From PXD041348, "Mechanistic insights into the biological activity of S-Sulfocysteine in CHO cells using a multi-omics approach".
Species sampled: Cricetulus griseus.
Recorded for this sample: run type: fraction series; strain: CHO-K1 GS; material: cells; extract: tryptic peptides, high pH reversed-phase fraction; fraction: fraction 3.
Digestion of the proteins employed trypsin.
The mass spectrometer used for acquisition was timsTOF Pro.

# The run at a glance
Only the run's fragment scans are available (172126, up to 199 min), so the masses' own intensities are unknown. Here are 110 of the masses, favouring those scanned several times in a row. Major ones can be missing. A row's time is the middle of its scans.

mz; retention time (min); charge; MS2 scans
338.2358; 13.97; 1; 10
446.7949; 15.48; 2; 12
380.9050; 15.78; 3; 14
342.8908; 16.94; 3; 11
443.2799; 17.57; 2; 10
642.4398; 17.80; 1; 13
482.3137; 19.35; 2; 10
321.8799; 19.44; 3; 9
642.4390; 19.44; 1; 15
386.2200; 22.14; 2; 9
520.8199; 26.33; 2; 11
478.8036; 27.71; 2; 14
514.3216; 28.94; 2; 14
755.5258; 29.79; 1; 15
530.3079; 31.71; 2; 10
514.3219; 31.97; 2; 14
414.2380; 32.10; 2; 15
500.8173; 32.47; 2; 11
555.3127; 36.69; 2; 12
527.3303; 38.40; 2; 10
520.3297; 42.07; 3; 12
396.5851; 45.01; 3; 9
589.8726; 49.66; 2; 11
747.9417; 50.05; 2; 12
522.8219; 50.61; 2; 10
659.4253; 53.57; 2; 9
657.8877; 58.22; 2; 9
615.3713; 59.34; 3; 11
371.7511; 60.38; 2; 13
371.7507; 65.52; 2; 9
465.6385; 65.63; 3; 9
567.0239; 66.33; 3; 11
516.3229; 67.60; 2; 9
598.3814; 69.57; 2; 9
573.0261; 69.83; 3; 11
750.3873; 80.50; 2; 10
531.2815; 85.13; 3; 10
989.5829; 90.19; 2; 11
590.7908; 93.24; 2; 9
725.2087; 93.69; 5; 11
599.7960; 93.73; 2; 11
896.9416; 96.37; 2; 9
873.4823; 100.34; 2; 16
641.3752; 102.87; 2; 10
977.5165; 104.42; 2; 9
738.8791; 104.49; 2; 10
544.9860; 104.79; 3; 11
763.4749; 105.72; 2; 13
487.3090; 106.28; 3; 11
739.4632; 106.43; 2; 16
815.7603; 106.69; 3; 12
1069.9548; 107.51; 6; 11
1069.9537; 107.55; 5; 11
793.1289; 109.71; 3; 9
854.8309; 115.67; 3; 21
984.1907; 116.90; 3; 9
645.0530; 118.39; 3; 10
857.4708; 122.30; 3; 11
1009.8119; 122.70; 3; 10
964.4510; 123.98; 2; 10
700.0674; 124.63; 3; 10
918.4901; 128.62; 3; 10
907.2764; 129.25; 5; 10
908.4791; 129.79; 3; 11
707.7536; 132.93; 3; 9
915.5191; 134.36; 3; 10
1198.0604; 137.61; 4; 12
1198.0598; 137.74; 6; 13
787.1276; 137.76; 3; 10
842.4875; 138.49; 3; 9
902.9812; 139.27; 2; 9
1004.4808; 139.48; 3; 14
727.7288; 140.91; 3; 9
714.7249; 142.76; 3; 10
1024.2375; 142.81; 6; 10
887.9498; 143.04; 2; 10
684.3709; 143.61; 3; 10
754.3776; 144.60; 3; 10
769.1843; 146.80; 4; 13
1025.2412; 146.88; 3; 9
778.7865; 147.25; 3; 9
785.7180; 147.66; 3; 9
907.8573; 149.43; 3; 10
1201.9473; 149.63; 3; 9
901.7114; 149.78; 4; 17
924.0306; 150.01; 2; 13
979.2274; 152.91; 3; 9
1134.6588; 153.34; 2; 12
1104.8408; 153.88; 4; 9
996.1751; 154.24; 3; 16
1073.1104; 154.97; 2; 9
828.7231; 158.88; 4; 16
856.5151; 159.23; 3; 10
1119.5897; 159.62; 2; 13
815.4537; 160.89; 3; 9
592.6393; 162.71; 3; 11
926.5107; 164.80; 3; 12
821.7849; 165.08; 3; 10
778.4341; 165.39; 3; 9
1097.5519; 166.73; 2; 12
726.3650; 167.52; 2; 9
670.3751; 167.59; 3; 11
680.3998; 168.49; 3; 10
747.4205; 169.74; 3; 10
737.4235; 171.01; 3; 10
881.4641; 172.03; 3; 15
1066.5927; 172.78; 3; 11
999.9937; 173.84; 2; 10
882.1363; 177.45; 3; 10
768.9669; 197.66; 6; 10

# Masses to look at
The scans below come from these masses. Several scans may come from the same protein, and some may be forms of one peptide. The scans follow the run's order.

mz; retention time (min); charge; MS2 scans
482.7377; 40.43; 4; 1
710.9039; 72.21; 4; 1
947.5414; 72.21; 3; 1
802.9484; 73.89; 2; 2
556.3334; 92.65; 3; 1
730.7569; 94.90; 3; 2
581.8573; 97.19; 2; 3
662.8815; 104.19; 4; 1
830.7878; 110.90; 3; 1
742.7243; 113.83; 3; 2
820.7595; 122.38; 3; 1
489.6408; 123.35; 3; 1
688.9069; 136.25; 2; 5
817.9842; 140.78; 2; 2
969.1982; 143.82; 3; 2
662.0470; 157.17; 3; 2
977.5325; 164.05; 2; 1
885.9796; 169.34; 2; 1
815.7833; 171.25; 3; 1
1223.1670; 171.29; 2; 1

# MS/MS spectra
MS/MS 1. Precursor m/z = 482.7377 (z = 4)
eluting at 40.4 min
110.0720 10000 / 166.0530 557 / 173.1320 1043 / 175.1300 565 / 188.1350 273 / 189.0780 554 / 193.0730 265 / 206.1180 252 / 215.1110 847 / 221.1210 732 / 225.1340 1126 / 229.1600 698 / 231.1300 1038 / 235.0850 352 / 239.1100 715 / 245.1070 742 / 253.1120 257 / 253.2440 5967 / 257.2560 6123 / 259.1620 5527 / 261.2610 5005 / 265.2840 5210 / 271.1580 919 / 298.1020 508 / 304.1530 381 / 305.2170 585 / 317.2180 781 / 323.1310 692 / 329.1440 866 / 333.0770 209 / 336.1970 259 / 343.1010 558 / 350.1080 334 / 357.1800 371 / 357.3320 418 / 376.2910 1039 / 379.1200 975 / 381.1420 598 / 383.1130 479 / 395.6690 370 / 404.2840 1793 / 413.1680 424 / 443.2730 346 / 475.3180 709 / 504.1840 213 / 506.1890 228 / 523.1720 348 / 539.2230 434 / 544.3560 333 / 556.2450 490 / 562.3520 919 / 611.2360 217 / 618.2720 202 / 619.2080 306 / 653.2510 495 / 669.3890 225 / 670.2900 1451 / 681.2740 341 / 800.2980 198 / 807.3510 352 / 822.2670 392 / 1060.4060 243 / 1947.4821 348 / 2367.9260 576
Peptide: [TMTpro]-VASLSAQC[Carbamidomethyl]HNHDER
Posterior probability: 99%
Source protein: SUN domain-containing protein 1 isoform 1 (H671_4g13330, A0A061I791)
Ions assigned:
- 556.2450: y4
- 670.2900: y5
- 807.3510: y6
- 323.1310: y7+++
- 404.2840: b1
- 475.3180: b2
- 562.3520: b3
- 539.2230: y4-NH3
- 395.6690: y6-NH3++
- 376.2910: a1
- 110.0720: imm(H)
- 305.2170: tag ion

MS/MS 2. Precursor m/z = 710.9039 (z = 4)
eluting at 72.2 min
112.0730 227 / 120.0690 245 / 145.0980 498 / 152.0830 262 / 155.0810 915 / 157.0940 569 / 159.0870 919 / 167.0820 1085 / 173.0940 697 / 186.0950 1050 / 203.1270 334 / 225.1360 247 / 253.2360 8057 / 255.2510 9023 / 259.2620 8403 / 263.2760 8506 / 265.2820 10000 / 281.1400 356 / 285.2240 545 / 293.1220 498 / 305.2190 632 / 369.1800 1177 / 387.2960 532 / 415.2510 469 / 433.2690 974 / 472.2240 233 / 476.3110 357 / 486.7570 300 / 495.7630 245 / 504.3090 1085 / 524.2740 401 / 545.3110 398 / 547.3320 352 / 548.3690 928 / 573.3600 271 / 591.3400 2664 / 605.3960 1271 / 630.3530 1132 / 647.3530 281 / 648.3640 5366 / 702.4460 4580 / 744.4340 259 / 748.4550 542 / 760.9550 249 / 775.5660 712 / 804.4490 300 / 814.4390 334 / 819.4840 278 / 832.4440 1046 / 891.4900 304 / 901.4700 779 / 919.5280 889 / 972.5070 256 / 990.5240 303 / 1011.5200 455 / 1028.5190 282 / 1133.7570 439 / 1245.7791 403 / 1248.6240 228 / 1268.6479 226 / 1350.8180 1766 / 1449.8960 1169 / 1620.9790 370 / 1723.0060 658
Peptide: [TMTpro]-QASGPSSAGATTAVSEK[TMTpro]PGPK[TMTpro]
Posterior probability: 99%
Source protein: CAP-GLY domain containing linker protein 2 (Clip2, A0A8C2M1F0)
Ions assigned:
- 548.3690: y2
- 605.3960: y3
- 702.4460: y4
- 1350.8180: y7
- 1449.8960: y8
- 760.9550: y9++
- 1723.0060: y11
- 433.2690: b1
- 504.3090: b2
- 591.3400: b3
- 648.3640: b4
- 832.4440: b6
- 990.5240: b8
- 1245.7791: y6-H2O
- 630.3530: b4-H2O
- 814.4390: b6-H2O
- 901.4700: b7-H2O
- 972.5070: b8-H2O
- 476.3110: a2
- 804.4490: a6
- 748.4550: internal-VSEK[TMTpro]

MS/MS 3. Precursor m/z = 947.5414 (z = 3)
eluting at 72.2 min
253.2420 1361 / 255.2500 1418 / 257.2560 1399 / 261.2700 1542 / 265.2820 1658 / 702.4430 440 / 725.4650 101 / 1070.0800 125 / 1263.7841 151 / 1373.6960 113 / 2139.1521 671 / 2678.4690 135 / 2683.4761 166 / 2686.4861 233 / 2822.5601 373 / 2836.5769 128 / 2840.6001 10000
Peptide: [TMTpro]-QASGPSSAGATTAVSEK[TMTpro]PGPK[TMTpro]
Posterior probability: 60%
Source protein: CAP-GLY domain containing linker protein 2 (Clip2, A0A8C2M1F0), if the peptide is right
Ions assigned:
- 702.4430: y4
- 1263.7841: y6
- 2139.1521: b17
- 1070.0800: b17++
- 1373.6960: b13-H2O
- 2840.6001: prec

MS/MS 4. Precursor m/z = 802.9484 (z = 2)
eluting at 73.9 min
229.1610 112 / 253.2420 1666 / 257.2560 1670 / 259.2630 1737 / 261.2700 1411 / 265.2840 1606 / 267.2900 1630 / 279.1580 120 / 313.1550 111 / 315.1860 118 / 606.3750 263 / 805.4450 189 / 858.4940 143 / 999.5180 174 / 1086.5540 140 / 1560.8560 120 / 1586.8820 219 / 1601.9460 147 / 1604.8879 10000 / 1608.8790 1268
Peptide: [TMTpro]-TLSPTGNISSAPR
Posterior probability: 60%
Source protein: SUN domain-containing protein 1 isoform 1 (H671_4g13330, A0A061I791), if the peptide is right
Ions assigned:
- 999.5180: y10
- 1086.5540: y11
- 606.3750: b3
- 1604.8879: prec

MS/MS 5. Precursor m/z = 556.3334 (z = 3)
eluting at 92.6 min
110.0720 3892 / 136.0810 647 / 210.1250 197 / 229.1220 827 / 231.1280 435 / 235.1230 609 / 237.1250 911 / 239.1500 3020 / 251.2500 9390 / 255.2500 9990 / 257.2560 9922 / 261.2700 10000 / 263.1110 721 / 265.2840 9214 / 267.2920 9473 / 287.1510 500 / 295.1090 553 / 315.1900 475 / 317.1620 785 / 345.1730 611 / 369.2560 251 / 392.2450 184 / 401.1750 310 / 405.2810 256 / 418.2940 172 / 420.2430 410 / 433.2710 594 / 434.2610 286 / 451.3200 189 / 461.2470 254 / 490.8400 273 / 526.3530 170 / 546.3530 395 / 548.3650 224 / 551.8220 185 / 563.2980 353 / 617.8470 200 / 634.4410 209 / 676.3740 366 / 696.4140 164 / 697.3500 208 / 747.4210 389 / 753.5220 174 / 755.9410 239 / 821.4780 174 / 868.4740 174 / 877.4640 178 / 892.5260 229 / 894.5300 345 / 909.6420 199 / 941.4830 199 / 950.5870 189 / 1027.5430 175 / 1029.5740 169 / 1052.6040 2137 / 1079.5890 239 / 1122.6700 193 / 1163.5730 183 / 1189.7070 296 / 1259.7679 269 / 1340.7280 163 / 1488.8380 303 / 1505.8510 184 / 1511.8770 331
Peptide: unassigned

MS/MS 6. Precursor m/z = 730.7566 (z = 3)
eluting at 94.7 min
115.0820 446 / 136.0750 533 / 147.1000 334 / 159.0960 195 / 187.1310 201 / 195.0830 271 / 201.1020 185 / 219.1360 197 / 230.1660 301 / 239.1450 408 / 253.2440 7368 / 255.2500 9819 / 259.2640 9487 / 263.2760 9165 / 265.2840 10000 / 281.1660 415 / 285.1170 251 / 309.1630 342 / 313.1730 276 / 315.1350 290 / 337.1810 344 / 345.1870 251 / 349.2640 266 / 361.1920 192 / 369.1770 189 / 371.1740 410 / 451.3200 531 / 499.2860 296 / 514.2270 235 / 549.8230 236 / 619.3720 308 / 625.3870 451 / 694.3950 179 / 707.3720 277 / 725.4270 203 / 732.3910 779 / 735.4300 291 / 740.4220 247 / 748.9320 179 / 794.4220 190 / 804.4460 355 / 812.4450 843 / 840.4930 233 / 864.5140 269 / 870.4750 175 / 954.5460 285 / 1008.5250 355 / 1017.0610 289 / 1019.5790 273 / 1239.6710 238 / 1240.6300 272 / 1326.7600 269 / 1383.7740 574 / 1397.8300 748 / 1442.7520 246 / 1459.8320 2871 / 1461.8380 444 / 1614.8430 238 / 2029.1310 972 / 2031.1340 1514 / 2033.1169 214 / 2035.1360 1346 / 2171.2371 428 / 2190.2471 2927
Peptide: [TMTpro]-MK[TMTpro]ETVEGLQDK[TMTpro]
Posterior probability: 90%
Source protein: CAP-GLY domain containing linker protein 2 (Clip2, A0A8C2M1F0)
Ions assigned:
- 451.3200: y1
- 694.3950: y3
- 864.5140: y5
- 549.8230: b4++
- 1326.7600: b6
- 1383.7740: b7
- 748.9320: b8++
- 870.4750: b10++
- 740.4220: b8-NH3++
- 804.4460: b9-NH3++
- 2190.2471: prec

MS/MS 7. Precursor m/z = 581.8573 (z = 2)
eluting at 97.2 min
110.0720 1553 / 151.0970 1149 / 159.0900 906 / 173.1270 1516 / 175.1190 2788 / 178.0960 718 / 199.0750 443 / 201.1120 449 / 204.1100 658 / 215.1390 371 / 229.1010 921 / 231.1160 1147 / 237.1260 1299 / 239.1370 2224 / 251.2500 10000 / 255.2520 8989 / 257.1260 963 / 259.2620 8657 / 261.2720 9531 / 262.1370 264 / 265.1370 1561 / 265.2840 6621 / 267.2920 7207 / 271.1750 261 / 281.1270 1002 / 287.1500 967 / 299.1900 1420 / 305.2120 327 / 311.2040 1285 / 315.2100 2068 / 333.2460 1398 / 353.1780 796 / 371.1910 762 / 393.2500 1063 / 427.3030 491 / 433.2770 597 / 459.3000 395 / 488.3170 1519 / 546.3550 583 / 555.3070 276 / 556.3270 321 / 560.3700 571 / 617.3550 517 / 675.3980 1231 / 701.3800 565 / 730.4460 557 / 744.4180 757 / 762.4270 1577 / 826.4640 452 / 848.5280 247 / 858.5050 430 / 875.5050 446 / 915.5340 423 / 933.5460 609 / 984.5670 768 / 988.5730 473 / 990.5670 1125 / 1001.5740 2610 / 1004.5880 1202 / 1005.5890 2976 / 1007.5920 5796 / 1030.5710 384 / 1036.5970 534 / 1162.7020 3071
Peptide: [TMTpro]-QLESLIR
Posterior probability: 90%
Source protein: DNA replication licensing factor MCM4 (H671_4g12056, A0A061I3T5)
Ions assigned:
- 175.1190: y1
- 488.3170: y4
- 617.3550: y5
- 730.4460: y6
- 433.2770: b1
- 546.3550: b2
- 675.3980: b3
- 762.4270: b4
- 875.5050: b5
- 271.1750: y2-NH3
- 744.4180: b4-H2O
- 858.5050: b5-NH3
- 1162.7020: prec
- 305.2120: tag ion

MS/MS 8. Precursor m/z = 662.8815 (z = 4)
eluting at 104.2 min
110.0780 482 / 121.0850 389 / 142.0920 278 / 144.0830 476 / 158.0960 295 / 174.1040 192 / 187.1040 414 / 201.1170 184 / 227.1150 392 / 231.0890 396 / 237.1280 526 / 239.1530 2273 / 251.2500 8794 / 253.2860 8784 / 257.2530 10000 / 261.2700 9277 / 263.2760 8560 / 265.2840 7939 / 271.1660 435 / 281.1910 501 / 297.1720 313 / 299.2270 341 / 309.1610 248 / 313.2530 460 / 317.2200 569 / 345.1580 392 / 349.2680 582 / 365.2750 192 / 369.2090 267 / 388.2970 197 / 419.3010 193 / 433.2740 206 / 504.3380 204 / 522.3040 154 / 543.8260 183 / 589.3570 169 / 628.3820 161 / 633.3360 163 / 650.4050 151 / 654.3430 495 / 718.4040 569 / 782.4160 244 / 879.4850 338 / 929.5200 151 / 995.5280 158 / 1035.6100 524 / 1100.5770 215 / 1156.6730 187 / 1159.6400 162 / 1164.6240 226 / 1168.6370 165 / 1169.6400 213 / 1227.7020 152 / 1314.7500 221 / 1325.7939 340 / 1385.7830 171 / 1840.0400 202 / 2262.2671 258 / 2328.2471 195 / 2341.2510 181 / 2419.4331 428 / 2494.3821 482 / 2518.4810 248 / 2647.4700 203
Peptide: [TMTpro]-FSDK[TMTpro]VEAIDVEEAK[TMTpro]R
Posterior probability: 90%
Source protein: DNA replication licensing factor MCM4 (H671_4g12056, A0A061I3T5)
Ions assigned:
- 1035.6100: y6
- 654.3430: b3
- 543.8260: b4++
- 1314.7500: b6
- 1385.7830: b7

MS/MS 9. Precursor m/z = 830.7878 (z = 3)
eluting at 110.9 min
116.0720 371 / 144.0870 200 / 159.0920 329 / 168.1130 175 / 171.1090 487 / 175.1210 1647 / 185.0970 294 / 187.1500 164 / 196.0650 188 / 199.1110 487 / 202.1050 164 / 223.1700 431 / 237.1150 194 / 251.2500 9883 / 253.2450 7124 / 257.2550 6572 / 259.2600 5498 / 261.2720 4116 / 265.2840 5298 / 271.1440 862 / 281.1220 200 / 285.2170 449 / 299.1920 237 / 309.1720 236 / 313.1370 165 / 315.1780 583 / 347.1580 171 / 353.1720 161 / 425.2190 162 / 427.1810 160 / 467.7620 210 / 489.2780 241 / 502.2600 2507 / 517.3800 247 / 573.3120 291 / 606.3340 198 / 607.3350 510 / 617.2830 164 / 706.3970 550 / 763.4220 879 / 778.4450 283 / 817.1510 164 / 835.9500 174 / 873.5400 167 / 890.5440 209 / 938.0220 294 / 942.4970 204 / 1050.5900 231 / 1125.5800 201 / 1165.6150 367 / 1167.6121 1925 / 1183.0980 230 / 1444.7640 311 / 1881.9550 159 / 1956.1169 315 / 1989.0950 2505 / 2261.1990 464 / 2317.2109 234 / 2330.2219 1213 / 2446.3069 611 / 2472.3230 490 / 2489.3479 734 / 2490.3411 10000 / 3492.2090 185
Peptide: [TMTpro]-GSSAVGLTAYVMK[TMTpro]DPETR
Posterior probability: 90%
Source protein: DNA replication licensing factor MCM4 (H671_4g12056, A0A061I3T5)
Ions assigned:
- 175.1210: y1
- 502.2600: y4
- 617.2830: y5
- 942.4970: y14++
- 607.3350: b4
- 706.3970: b5
- 763.4220: b6
- 1989.0950: b14
- 2490.3411: prec

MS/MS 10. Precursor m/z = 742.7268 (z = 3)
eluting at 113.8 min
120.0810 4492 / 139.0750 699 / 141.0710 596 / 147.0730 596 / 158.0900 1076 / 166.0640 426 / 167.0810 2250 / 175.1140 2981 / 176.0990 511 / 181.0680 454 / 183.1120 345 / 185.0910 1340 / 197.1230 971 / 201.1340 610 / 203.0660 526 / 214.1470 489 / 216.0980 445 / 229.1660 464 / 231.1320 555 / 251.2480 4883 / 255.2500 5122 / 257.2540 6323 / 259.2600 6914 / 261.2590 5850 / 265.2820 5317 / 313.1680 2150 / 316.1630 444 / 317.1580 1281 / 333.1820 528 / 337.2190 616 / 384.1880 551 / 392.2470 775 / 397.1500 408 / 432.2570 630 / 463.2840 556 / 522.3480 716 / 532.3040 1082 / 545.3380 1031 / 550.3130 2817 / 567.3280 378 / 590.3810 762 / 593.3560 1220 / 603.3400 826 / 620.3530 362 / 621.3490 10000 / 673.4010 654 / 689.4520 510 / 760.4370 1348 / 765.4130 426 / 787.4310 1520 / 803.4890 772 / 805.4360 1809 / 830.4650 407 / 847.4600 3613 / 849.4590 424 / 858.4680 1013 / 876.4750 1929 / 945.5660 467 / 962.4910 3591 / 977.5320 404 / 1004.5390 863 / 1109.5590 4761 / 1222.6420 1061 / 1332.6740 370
Peptide: [TMTpro]-SASAPSAQLFDSSQLVSAR
Posterior probability: 99%
Source protein: LOW QUALITY PROTEIN: junction-mediating and -regulatory protein isoform X2 (Jmy, A0A9J7JGZ9)
Ions assigned:
- 432.2570: y4
- 545.3380: y5
- 673.4010: y6
- 760.4370: y7
- 847.4600: y8
- 962.4910: y9
- 1109.5590: y10
- 1222.6420: y11
- 392.2470: b1
- 463.2840: b2
- 550.3130: b3
- 621.3490: b4
- 805.4360: b6
- 876.4750: b7
- 1004.5390: b8
- 158.0900: y1-NH3
- 316.1630: y3-NH3
- 1332.6740: y12-H2O
- 532.3040: b3-H2O
- 603.3400: b4-H2O
- 787.4310: b6-H2O
- 858.4680: b7-H2O
- 593.3560: a4
- 167.0810: internal-PS-H2O
- 185.0910: internal-PS
- 203.0660: internal-DS
- 216.0980: internal-SQ
- 384.1880: internal-PSAQ
- 120.0810: imm(F)

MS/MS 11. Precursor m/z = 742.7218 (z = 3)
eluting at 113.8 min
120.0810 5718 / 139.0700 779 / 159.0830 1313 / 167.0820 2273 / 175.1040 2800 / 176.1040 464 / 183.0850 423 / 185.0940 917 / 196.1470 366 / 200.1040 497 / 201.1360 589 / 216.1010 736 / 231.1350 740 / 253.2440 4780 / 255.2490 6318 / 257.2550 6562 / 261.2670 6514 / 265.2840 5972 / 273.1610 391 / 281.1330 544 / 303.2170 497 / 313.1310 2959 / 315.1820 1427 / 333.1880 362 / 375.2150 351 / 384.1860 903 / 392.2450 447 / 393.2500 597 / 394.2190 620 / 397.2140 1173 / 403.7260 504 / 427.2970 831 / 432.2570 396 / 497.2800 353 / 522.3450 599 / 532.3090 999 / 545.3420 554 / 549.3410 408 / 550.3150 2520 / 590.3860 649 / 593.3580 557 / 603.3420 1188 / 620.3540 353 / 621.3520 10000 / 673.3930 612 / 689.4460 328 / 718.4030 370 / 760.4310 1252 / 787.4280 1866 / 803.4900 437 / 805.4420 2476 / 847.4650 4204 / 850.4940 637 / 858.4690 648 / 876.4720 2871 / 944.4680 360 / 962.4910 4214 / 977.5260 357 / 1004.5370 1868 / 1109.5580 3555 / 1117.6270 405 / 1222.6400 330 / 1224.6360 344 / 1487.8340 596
The same precursor as scan 10 and at about the same time. The peaks in common include scan 10's y4, y5, y6, y7, y8, y9, y10 and y11.
Peptide: [TMTpro]-SASAPSAQLFDSSQLVSAR
Posterior probability: 90%
Source protein: LOW QUALITY PROTEIN: junction-mediating and -regulatory protein isoform X2 (Jmy, A0A9J7JGZ9)
Ions assigned:
- 333.1880: y3
- 432.2570: y4
- 545.3420: y5
- 673.3930: y6
- 760.4310: y7
- 847.4650: y8
- 962.4910: y9
- 1109.5580: y10
- 1222.6400: y11
- 392.2450: b1
- 550.3150: b3
- 621.3520: b4
- 718.4030: b5
- 805.4420: b6
- 876.4720: b7
- 1004.5370: b8
- 1117.6270: b9
- 315.1820: y3-H2O
- 944.4680: y9-H2O
- 532.3090: b3-H2O
- 603.3420: b4-H2O
- 787.4280: b6-H2O
- 858.4690: b7-H2O
- 593.3580: a4
- 167.0820: internal-PS-H2O
- 185.0940: internal-PS
- 200.1040: internal-AQ
- 384.1860: internal-PSAQ
- 120.0810: imm(F)

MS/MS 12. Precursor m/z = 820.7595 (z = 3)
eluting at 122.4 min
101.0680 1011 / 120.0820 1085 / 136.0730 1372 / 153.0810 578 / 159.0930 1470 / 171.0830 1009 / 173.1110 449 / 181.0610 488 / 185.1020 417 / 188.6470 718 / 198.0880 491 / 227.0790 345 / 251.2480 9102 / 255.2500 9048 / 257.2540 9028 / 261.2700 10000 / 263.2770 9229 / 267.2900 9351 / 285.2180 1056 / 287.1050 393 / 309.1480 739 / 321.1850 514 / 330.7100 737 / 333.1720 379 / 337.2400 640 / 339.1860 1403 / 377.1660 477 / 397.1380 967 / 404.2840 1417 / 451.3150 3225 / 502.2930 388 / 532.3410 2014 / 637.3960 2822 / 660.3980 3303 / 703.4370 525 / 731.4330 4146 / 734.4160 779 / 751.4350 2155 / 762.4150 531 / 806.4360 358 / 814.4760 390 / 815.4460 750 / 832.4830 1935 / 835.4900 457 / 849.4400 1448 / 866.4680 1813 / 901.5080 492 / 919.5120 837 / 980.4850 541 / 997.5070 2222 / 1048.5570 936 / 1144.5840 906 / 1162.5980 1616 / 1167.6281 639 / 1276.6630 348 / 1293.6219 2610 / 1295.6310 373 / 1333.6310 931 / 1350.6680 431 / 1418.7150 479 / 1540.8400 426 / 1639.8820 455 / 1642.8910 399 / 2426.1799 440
Peptide: [TMTpro]-VQQATSENMGLMDNWK[TMTpro]
Posterior probability: 99%
Source protein: CAP-GLY domain containing linker protein 2 (Clip2, A0A8C2M1F0)
Ions assigned:
- 451.3150: y1
- 637.3960: y2
- 751.4350: y3
- 866.4680: y4
- 997.5070: y5
- 1167.6281: y7
- 404.2840: b1
- 532.3410: b2
- 660.3980: b3
- 731.4330: b4
- 832.4830: b5
- 919.5120: b6
- 1048.5570: b7
- 1162.5980: b8
- 1293.6219: b9
- 1350.6680: b10
- 734.4160: y3-NH3
- 849.4400: y4-NH3
- 980.4850: y5-NH3
- 814.4760: b5-H2O
- 815.4460: b5-NH3
- 901.5080: b6-H2O
- 1144.5840: b8-H2O
- 1333.6310: b10-NH3
- 703.4370: a4
- 159.0930: imm(W)

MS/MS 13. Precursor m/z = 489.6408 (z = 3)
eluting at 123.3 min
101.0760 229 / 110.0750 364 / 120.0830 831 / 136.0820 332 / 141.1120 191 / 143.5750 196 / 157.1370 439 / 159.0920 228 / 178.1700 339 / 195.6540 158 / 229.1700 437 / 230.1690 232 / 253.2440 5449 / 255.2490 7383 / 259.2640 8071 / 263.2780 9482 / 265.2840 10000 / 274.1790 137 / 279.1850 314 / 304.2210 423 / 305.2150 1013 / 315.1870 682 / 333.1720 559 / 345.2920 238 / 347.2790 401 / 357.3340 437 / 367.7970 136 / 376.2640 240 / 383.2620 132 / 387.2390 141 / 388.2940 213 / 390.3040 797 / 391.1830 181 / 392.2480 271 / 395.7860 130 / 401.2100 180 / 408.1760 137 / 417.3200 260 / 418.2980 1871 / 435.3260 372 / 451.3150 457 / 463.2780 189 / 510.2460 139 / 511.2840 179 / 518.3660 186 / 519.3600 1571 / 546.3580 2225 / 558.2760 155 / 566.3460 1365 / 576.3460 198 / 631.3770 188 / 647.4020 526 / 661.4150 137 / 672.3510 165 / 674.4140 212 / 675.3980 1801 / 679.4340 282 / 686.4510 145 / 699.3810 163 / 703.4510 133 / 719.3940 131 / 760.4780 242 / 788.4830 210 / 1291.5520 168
Peptide: [TMTpro]-IQELLDK[TMTpro]
Posterior probability: 98%
Source protein: LOW QUALITY PROTEIN: junction-mediating and -regulatory protein isoform X2 (Jmy, A0A9J7JGZ9)
Ions assigned:
- 451.3150: y1
- 566.3460: y2
- 679.4340: y3
- 418.2980: b1
- 546.3580: b2
- 675.3980: b3
- 788.4830: b4
- 661.4150: y3-H2O
- 390.3040: a1
- 518.3660: a2
- 647.4020: a3
- 305.2150: tag ion

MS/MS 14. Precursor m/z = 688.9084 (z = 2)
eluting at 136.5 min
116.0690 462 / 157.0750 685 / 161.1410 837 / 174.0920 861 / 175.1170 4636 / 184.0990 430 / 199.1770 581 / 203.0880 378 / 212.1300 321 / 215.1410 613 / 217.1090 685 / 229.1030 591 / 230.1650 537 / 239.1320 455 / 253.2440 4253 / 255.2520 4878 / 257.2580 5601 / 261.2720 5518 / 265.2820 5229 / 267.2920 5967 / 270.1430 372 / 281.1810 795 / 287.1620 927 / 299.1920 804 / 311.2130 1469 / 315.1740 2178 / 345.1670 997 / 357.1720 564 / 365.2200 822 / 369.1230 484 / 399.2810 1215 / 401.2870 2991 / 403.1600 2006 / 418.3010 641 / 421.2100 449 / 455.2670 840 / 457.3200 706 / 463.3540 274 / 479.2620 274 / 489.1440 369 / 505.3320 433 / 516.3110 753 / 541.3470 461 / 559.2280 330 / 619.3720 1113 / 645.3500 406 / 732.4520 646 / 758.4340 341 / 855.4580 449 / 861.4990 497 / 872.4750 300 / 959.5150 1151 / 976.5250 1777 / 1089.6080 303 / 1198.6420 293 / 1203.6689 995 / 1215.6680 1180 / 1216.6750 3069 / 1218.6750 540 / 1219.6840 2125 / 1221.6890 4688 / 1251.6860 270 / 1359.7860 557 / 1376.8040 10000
Peptide: [TMTpro]-LSNLEDILR
Posterior probability: 99%
Source protein: SUN domain-containing protein 1 isoform 1 (H671_4g13330, A0A061I791)
Ions assigned:
- 175.1170: y1
- 401.2870: y3
- 516.3110: y4
- 645.3500: y5
- 758.4340: y6
- 872.4750: y7
- 959.5150: y8
- 418.3010: b1
- 505.3320: b2
- 619.3720: b3
- 732.4520: b4
- 861.4990: b5
- 976.5250: b6
- 1089.6080: b7
- 855.4580: y7-NH3
- 1376.8040: prec

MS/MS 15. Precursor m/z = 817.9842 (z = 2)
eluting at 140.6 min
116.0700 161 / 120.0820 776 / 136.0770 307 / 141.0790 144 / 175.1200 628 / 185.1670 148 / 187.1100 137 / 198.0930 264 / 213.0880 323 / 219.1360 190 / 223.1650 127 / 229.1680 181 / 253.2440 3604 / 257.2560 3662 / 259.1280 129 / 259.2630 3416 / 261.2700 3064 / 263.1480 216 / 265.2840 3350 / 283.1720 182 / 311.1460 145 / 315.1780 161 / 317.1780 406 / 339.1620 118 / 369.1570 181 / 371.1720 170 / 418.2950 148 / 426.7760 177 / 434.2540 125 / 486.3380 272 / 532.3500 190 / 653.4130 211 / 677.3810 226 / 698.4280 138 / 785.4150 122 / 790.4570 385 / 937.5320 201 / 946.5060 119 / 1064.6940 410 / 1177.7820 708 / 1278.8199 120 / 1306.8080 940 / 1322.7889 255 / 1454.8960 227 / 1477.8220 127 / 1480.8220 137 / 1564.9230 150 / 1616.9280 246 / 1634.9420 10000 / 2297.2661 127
Peptide: [TMTpro]-EGSVLFPDVLVR
Posterior probability: 90%
Source protein: SUN domain-containing protein 1 isoform 1 (H671_4g13330, A0A061I791)
Ions assigned:
- 175.1200: y1
- 486.3380: y4
- 698.4280: y6
- 434.2540: b1
- 677.3810: b4
- 790.4570: b5
- 937.5320: b6
- 1634.9420: prec
- 120.0820: imm(F)

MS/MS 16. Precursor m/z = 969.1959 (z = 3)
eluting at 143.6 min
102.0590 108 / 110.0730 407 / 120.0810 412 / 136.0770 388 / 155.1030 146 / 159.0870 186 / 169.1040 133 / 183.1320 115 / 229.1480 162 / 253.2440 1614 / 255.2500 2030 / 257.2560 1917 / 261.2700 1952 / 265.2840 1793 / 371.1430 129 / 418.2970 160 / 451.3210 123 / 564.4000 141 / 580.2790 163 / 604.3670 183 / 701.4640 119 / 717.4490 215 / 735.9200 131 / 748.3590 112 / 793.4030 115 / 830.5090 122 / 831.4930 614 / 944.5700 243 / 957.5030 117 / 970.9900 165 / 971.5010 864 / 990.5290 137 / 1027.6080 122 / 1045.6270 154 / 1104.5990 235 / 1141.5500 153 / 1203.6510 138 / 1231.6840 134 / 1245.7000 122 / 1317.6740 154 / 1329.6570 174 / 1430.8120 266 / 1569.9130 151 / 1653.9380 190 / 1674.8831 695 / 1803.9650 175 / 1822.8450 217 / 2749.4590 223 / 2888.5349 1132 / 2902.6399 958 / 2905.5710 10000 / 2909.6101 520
Peptide: [TMTpro]-LGEINITGEPFLNVNC[Carbamidomethyl]EHIK[TMTpro]
Posterior probability: 99%
Source protein: DNA replication licensing factor MCM4 (H671_4g12056, A0A061I3T5)
Ions assigned:
- 451.3210: y1
- 564.4000: y2
- 701.4640: y3
- 830.5090: y4
- 990.5290: y5
- 1104.5990: y6
- 1203.6510: y7
- 1317.6740: y8
- 1674.8831: y11
- 1803.9650: y12
- 418.2970: b1
- 604.3670: b3
- 717.4490: b4
- 831.4930: b5
- 944.5700: b6
- 1045.6270: b7
- 1231.6840: b9
- 1027.6080: b7-H2O
- 2905.5710: prec
- 110.0730: imm(H)
- 120.0810: imm(F)

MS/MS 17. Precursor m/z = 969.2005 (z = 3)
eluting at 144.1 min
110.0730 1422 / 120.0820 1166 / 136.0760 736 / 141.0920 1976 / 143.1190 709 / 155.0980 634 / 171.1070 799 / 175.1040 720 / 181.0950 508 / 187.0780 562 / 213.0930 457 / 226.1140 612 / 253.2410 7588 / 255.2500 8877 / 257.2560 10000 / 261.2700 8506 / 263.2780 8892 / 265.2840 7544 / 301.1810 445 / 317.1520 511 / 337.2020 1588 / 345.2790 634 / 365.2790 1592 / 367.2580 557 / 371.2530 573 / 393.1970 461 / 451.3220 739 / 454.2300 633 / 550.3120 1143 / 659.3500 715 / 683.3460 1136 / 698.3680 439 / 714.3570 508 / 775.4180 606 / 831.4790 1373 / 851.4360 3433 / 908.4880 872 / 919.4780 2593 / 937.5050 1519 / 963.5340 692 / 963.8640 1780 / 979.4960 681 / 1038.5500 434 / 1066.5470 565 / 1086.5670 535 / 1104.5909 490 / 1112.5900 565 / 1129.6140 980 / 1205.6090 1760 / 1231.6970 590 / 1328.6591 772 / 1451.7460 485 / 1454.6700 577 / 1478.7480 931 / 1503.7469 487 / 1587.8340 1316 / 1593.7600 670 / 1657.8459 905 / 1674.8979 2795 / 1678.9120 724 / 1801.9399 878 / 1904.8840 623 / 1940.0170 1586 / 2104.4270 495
Same precursor as scan 16. The peaks in common include that scan's b5, b9, y1, y6 and y11.
Peptide: [TMTpro]-LGEINITGEPFLNVNC[Carbamidomethyl]EHIK[TMTpro]
Posterior probability: 90%
Source protein: DNA replication licensing factor MCM4 (H671_4g12056, A0A061I3T5)
Ions assigned:
- 451.3220: y1
- 1104.5909: y6
- 659.3500: y8++
- 1674.8979: y11
- 831.4790: b5
- 1231.6970: b9
- 1086.5670: y6-H2O
- 1657.8459: y11-NH3
- 963.5340: prec-NH3+++
- 110.0730: imm(H)
- 120.0820: imm(F)
- 963.8640: prec-NH3+++ iso1

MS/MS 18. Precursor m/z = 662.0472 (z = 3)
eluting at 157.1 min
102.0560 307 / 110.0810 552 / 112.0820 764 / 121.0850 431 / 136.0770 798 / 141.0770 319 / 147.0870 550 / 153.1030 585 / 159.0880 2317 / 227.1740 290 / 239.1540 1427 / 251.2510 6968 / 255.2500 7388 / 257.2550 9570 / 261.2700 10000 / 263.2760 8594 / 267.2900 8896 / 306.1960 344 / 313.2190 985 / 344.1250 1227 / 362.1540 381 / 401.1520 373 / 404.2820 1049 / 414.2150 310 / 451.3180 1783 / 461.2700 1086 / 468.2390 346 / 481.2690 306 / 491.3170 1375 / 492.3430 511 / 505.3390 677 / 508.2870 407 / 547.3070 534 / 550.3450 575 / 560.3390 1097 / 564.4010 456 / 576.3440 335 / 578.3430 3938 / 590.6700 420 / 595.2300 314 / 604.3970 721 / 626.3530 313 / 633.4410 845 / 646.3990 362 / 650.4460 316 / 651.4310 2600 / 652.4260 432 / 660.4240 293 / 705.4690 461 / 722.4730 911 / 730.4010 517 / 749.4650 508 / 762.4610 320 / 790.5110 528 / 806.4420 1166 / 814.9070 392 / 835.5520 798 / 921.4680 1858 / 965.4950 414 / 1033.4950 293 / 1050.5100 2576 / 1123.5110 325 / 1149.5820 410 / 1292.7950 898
Peptide: [TMTpro]-VSSPMDEVLASLK[TMTpro]
Posterior probability: 99%
Source protein: LOW QUALITY PROTEIN: junction-mediating and -regulatory protein isoform X2 (Jmy, A0A9J7JGZ9)
Ions assigned:
- 451.3180: y1
- 564.4010: y2
- 651.4310: y3
- 722.4730: y4
- 835.5520: y5
- 404.2820: b1
- 491.3170: b2
- 578.3430: b3
- 806.4420: b5
- 921.4680: b6
- 1050.5100: b7
- 1149.5820: b8
- 560.3390: b3-H2O
- 550.3450: a3
- 344.1250: internal-PMD
- 102.0560: imm(E)

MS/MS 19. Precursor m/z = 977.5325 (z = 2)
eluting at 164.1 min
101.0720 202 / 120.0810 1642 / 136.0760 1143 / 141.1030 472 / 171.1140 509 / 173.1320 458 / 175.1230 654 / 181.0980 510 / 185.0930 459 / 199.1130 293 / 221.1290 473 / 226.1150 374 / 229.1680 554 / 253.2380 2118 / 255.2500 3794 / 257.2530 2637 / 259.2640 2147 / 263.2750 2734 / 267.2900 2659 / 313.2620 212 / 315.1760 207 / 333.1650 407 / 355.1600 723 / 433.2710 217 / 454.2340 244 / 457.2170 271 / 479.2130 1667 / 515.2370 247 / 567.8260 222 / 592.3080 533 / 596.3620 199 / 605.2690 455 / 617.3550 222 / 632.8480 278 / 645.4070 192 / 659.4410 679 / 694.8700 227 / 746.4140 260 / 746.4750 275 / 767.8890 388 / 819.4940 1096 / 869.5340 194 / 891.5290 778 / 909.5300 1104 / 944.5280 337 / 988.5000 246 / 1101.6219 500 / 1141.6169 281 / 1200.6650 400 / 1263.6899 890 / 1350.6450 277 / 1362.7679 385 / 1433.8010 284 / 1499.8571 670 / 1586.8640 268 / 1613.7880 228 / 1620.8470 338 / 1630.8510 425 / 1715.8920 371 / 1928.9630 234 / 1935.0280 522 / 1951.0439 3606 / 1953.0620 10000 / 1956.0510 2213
Peptide: [TMTpro]-QLISYPQEVIPTFD
Posterior probability: 75%
Source protein: DNA replication licensing factor MCM4 (H671_4g12056, A0A061I3T5), if the peptide is right
Ions assigned:
- 479.2130: y4
- 592.3080: y5
- 433.2710: b1
- 659.4410: b3
- 746.4750: b4
- 909.5300: b5
- 1263.6899: b8
- 1362.7679: b9
- 891.5290: b5-H2O
- 101.0720: imm(Q)
- 120.0810: imm(F)
- 136.0760: imm(Y)

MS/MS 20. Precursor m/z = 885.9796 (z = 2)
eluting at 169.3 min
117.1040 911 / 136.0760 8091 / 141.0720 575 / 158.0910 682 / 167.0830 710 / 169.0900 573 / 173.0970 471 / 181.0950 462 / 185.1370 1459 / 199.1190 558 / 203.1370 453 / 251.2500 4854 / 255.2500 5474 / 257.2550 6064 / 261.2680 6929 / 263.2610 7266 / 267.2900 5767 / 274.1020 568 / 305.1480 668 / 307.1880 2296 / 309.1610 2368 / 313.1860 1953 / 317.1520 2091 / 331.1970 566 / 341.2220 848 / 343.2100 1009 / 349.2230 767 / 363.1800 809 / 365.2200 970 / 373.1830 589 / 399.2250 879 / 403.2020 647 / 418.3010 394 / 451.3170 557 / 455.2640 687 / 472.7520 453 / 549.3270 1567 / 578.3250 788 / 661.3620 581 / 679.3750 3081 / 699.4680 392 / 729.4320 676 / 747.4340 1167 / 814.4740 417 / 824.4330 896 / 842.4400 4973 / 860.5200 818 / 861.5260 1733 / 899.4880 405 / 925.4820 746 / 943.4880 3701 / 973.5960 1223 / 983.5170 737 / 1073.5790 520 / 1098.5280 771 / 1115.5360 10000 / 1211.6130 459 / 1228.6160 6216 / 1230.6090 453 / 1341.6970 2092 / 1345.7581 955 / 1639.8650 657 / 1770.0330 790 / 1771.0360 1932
Peptide: [TMTpro]-LC[Carbamidomethyl]TYTGDLLVQAL
Posterior probability: 99%
Source protein: SUN domain-containing protein 1 isoform 1 (H671_4g13330, A0A061I791)
Ions assigned:
- 203.1370: y2
- 331.1970: y3
- 418.3010: b1
- 578.3250: b2
- 679.3750: b3
- 842.4400: b4
- 943.4880: b5
- 1115.5360: b7
- 1228.6160: b8
- 1341.6970: b9
- 1639.8650: b12
- 313.1860: y3-H2O
- 661.3620: b3-H2O
- 824.4330: b4-H2O
- 925.4820: b5-H2O
- 274.1020: internal-TGD
- 399.2250: internal-GDLL
- 136.0760: imm(Y)

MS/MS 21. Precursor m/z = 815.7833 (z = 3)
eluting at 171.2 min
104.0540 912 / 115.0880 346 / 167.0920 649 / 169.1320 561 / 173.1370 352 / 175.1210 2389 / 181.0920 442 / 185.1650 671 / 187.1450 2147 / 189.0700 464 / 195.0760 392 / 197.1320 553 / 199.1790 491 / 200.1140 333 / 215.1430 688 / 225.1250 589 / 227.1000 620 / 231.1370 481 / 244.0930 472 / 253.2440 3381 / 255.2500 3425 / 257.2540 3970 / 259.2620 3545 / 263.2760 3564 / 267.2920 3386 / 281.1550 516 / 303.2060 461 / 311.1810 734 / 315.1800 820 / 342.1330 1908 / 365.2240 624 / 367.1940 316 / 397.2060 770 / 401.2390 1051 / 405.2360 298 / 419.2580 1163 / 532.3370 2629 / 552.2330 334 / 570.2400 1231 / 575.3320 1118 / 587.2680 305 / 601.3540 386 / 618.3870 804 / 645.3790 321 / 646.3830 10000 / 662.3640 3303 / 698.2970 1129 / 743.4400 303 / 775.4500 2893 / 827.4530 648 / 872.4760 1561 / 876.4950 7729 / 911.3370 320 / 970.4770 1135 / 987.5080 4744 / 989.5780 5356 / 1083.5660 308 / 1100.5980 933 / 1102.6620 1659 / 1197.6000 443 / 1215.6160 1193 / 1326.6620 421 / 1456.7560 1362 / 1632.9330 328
Peptide: [TMTpro]-NLNPEDIDQLITISGMVIR
Posterior probability: 99%
Source protein: DNA replication licensing factor MCM4 (H671_4g12056, A0A061I3T5)
Ions assigned:
- 175.1210: y1
- 575.3320: y5
- 662.3640: y6
- 775.4500: y7
- 876.4950: y8
- 989.5780: y9
- 1102.6620: y10
- 419.2580: b1
- 532.3370: b2
- 646.3830: b3
- 743.4400: b4
- 872.4760: b5
- 987.5080: b6
- 1100.5980: b7
- 1215.6160: b8
- 1456.7560: b10
- 970.4770: b6-NH3
- 1083.5660: b7-NH3
- 1197.6000: b8-H2O
- 618.3870: a3
- 189.0700: internal-GM
- 227.1000: internal-PE
- 244.0930: internal-DQ
- 570.2400: internal-PEDID
- 698.2970: internal-PEDIDQ
- 104.0540: imm(M)

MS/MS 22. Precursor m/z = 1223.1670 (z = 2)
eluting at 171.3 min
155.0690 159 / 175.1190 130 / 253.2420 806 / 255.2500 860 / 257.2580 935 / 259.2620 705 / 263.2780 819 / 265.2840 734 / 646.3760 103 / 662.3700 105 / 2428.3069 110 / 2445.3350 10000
Same neutral mass as scan 21, at another charge and at about the same time. The peaks in common include that scan's b3, y1 and y6.
Peptide: [TMTpro]-NLNPEDIDQLITISGMVIR
Posterior probability: 60%
Source protein: DNA replication licensing factor MCM4 (H671_4g12056, A0A061I3T5), if the peptide is right
Ions assigned:
- 175.1190: y1
- 662.3700: y6
- 646.3760: b3
- 2445.3350: prec

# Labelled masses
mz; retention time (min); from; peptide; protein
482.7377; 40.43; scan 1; [TMTpro]-VASLSAQC[Carbamidomethyl]HNHDER; SUN domain-containing protein 1 isoform 1 (A0A061I791)
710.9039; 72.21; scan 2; [TMTpro]-QASGPSSAGATTAVSEK[TMTpro]PGPK[TMTpro]; Clip2
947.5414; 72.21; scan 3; [TMTpro]-QASGPSSAGATTAVSEK[TMTpro]PGPK[TMTpro] (uncertain); Clip2, if the peptide is right
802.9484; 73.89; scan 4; [TMTpro]-TLSPTGNISSAPR (uncertain); SUN domain-containing protein 1 isoform 1 (A0A061I791), if the peptide is right
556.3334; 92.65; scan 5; unknown; -
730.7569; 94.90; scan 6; [TMTpro]-MK[TMTpro]ETVEGLQDK[TMTpro]; Clip2
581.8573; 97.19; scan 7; [TMTpro]-QLESLIR; DNA replication licensing factor MCM4 (A0A061I3T5)
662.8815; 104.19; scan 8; [TMTpro]-FSDK[TMTpro]VEAIDVEEAK[TMTpro]R; DNA replication licensing factor MCM4 (A0A061I3T5)
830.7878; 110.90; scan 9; [TMTpro]-GSSAVGLTAYVMK[TMTpro]DPETR; DNA replication licensing factor MCM4 (A0A061I3T5)
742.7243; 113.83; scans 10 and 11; [TMTpro]-SASAPSAQLFDSSQLVSAR; Jmy
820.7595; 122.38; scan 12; [TMTpro]-VQQATSENMGLMDNWK[TMTpro]; Clip2
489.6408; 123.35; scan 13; [TMTpro]-IQELLDK[TMTpro]; Jmy
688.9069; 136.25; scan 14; [TMTpro]-LSNLEDILR; SUN domain-containing protein 1 isoform 1 (A0A061I791)
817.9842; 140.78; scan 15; [TMTpro]-EGSVLFPDVLVR; SUN domain-containing protein 1 isoform 1 (A0A061I791)
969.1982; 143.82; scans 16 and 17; [TMTpro]-LGEINITGEPFLNVNC[Carbamidomethyl]EHIK[TMTpro]; DNA replication licensing factor MCM4 (A0A061I3T5)
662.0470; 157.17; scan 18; [TMTpro]-VSSPMDEVLASLK[TMTpro]; Jmy
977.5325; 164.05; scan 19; [TMTpro]-QLISYPQEVIPTFD (uncertain); DNA replication licensing factor MCM4 (A0A061I3T5), if the peptide is right
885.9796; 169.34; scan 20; [TMTpro]-LC[Carbamidomethyl]TYTGDLLVQAL; SUN domain-containing protein 1 isoform 1 (A0A061I791)
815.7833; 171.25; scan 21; [TMTpro]-NLNPEDIDQLITISGMVIR; DNA replication licensing factor MCM4 (A0A061I3T5)
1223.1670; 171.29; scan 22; [TMTpro]-NLNPEDIDQLITISGMVIR (uncertain); DNA replication licensing factor MCM4 (A0A061I3T5), if the peptide is right

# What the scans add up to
- Scans 1, 14, 15 and 20: 4 peptides of SUN domain-containing protein 1 isoform 1 (H671_4g13330, A0A061I791). These scans cover residues 684-695, 1105-1117, 1260-1273 and 1336-1344 of its 1679 residues. Scan 4 may belong here too.
- Scans 2, 6 and 12: 3 peptides of CAP-GLY domain containing linker protein 2 (Clip2, A0A8C2M1F0). These scans cover residues 48-68, 600-615 and 822-832 of its 1047 residues. Scan 3 may belong here too.
- Scans 7, 8, 9, 16, 17 and 21: 5 peptides of DNA replication licensing factor MCM4 (H671_4g12056, A0A061I3T5). These scans cover residues 225-244, 301-319, 565-582, 761-767 and 777-791 of its 891 residues. Scans 19 and 22 may belong here too.
- Scans 10, 11, 13 and 18: 3 peptides of LOW QUALITY PROTEIN: junction-mediating and -regulatory protein isoform X2 (Jmy, A0A9J7JGZ9). These scans cover residues 331-337, 845-863 and 878-890 of its 979 residues.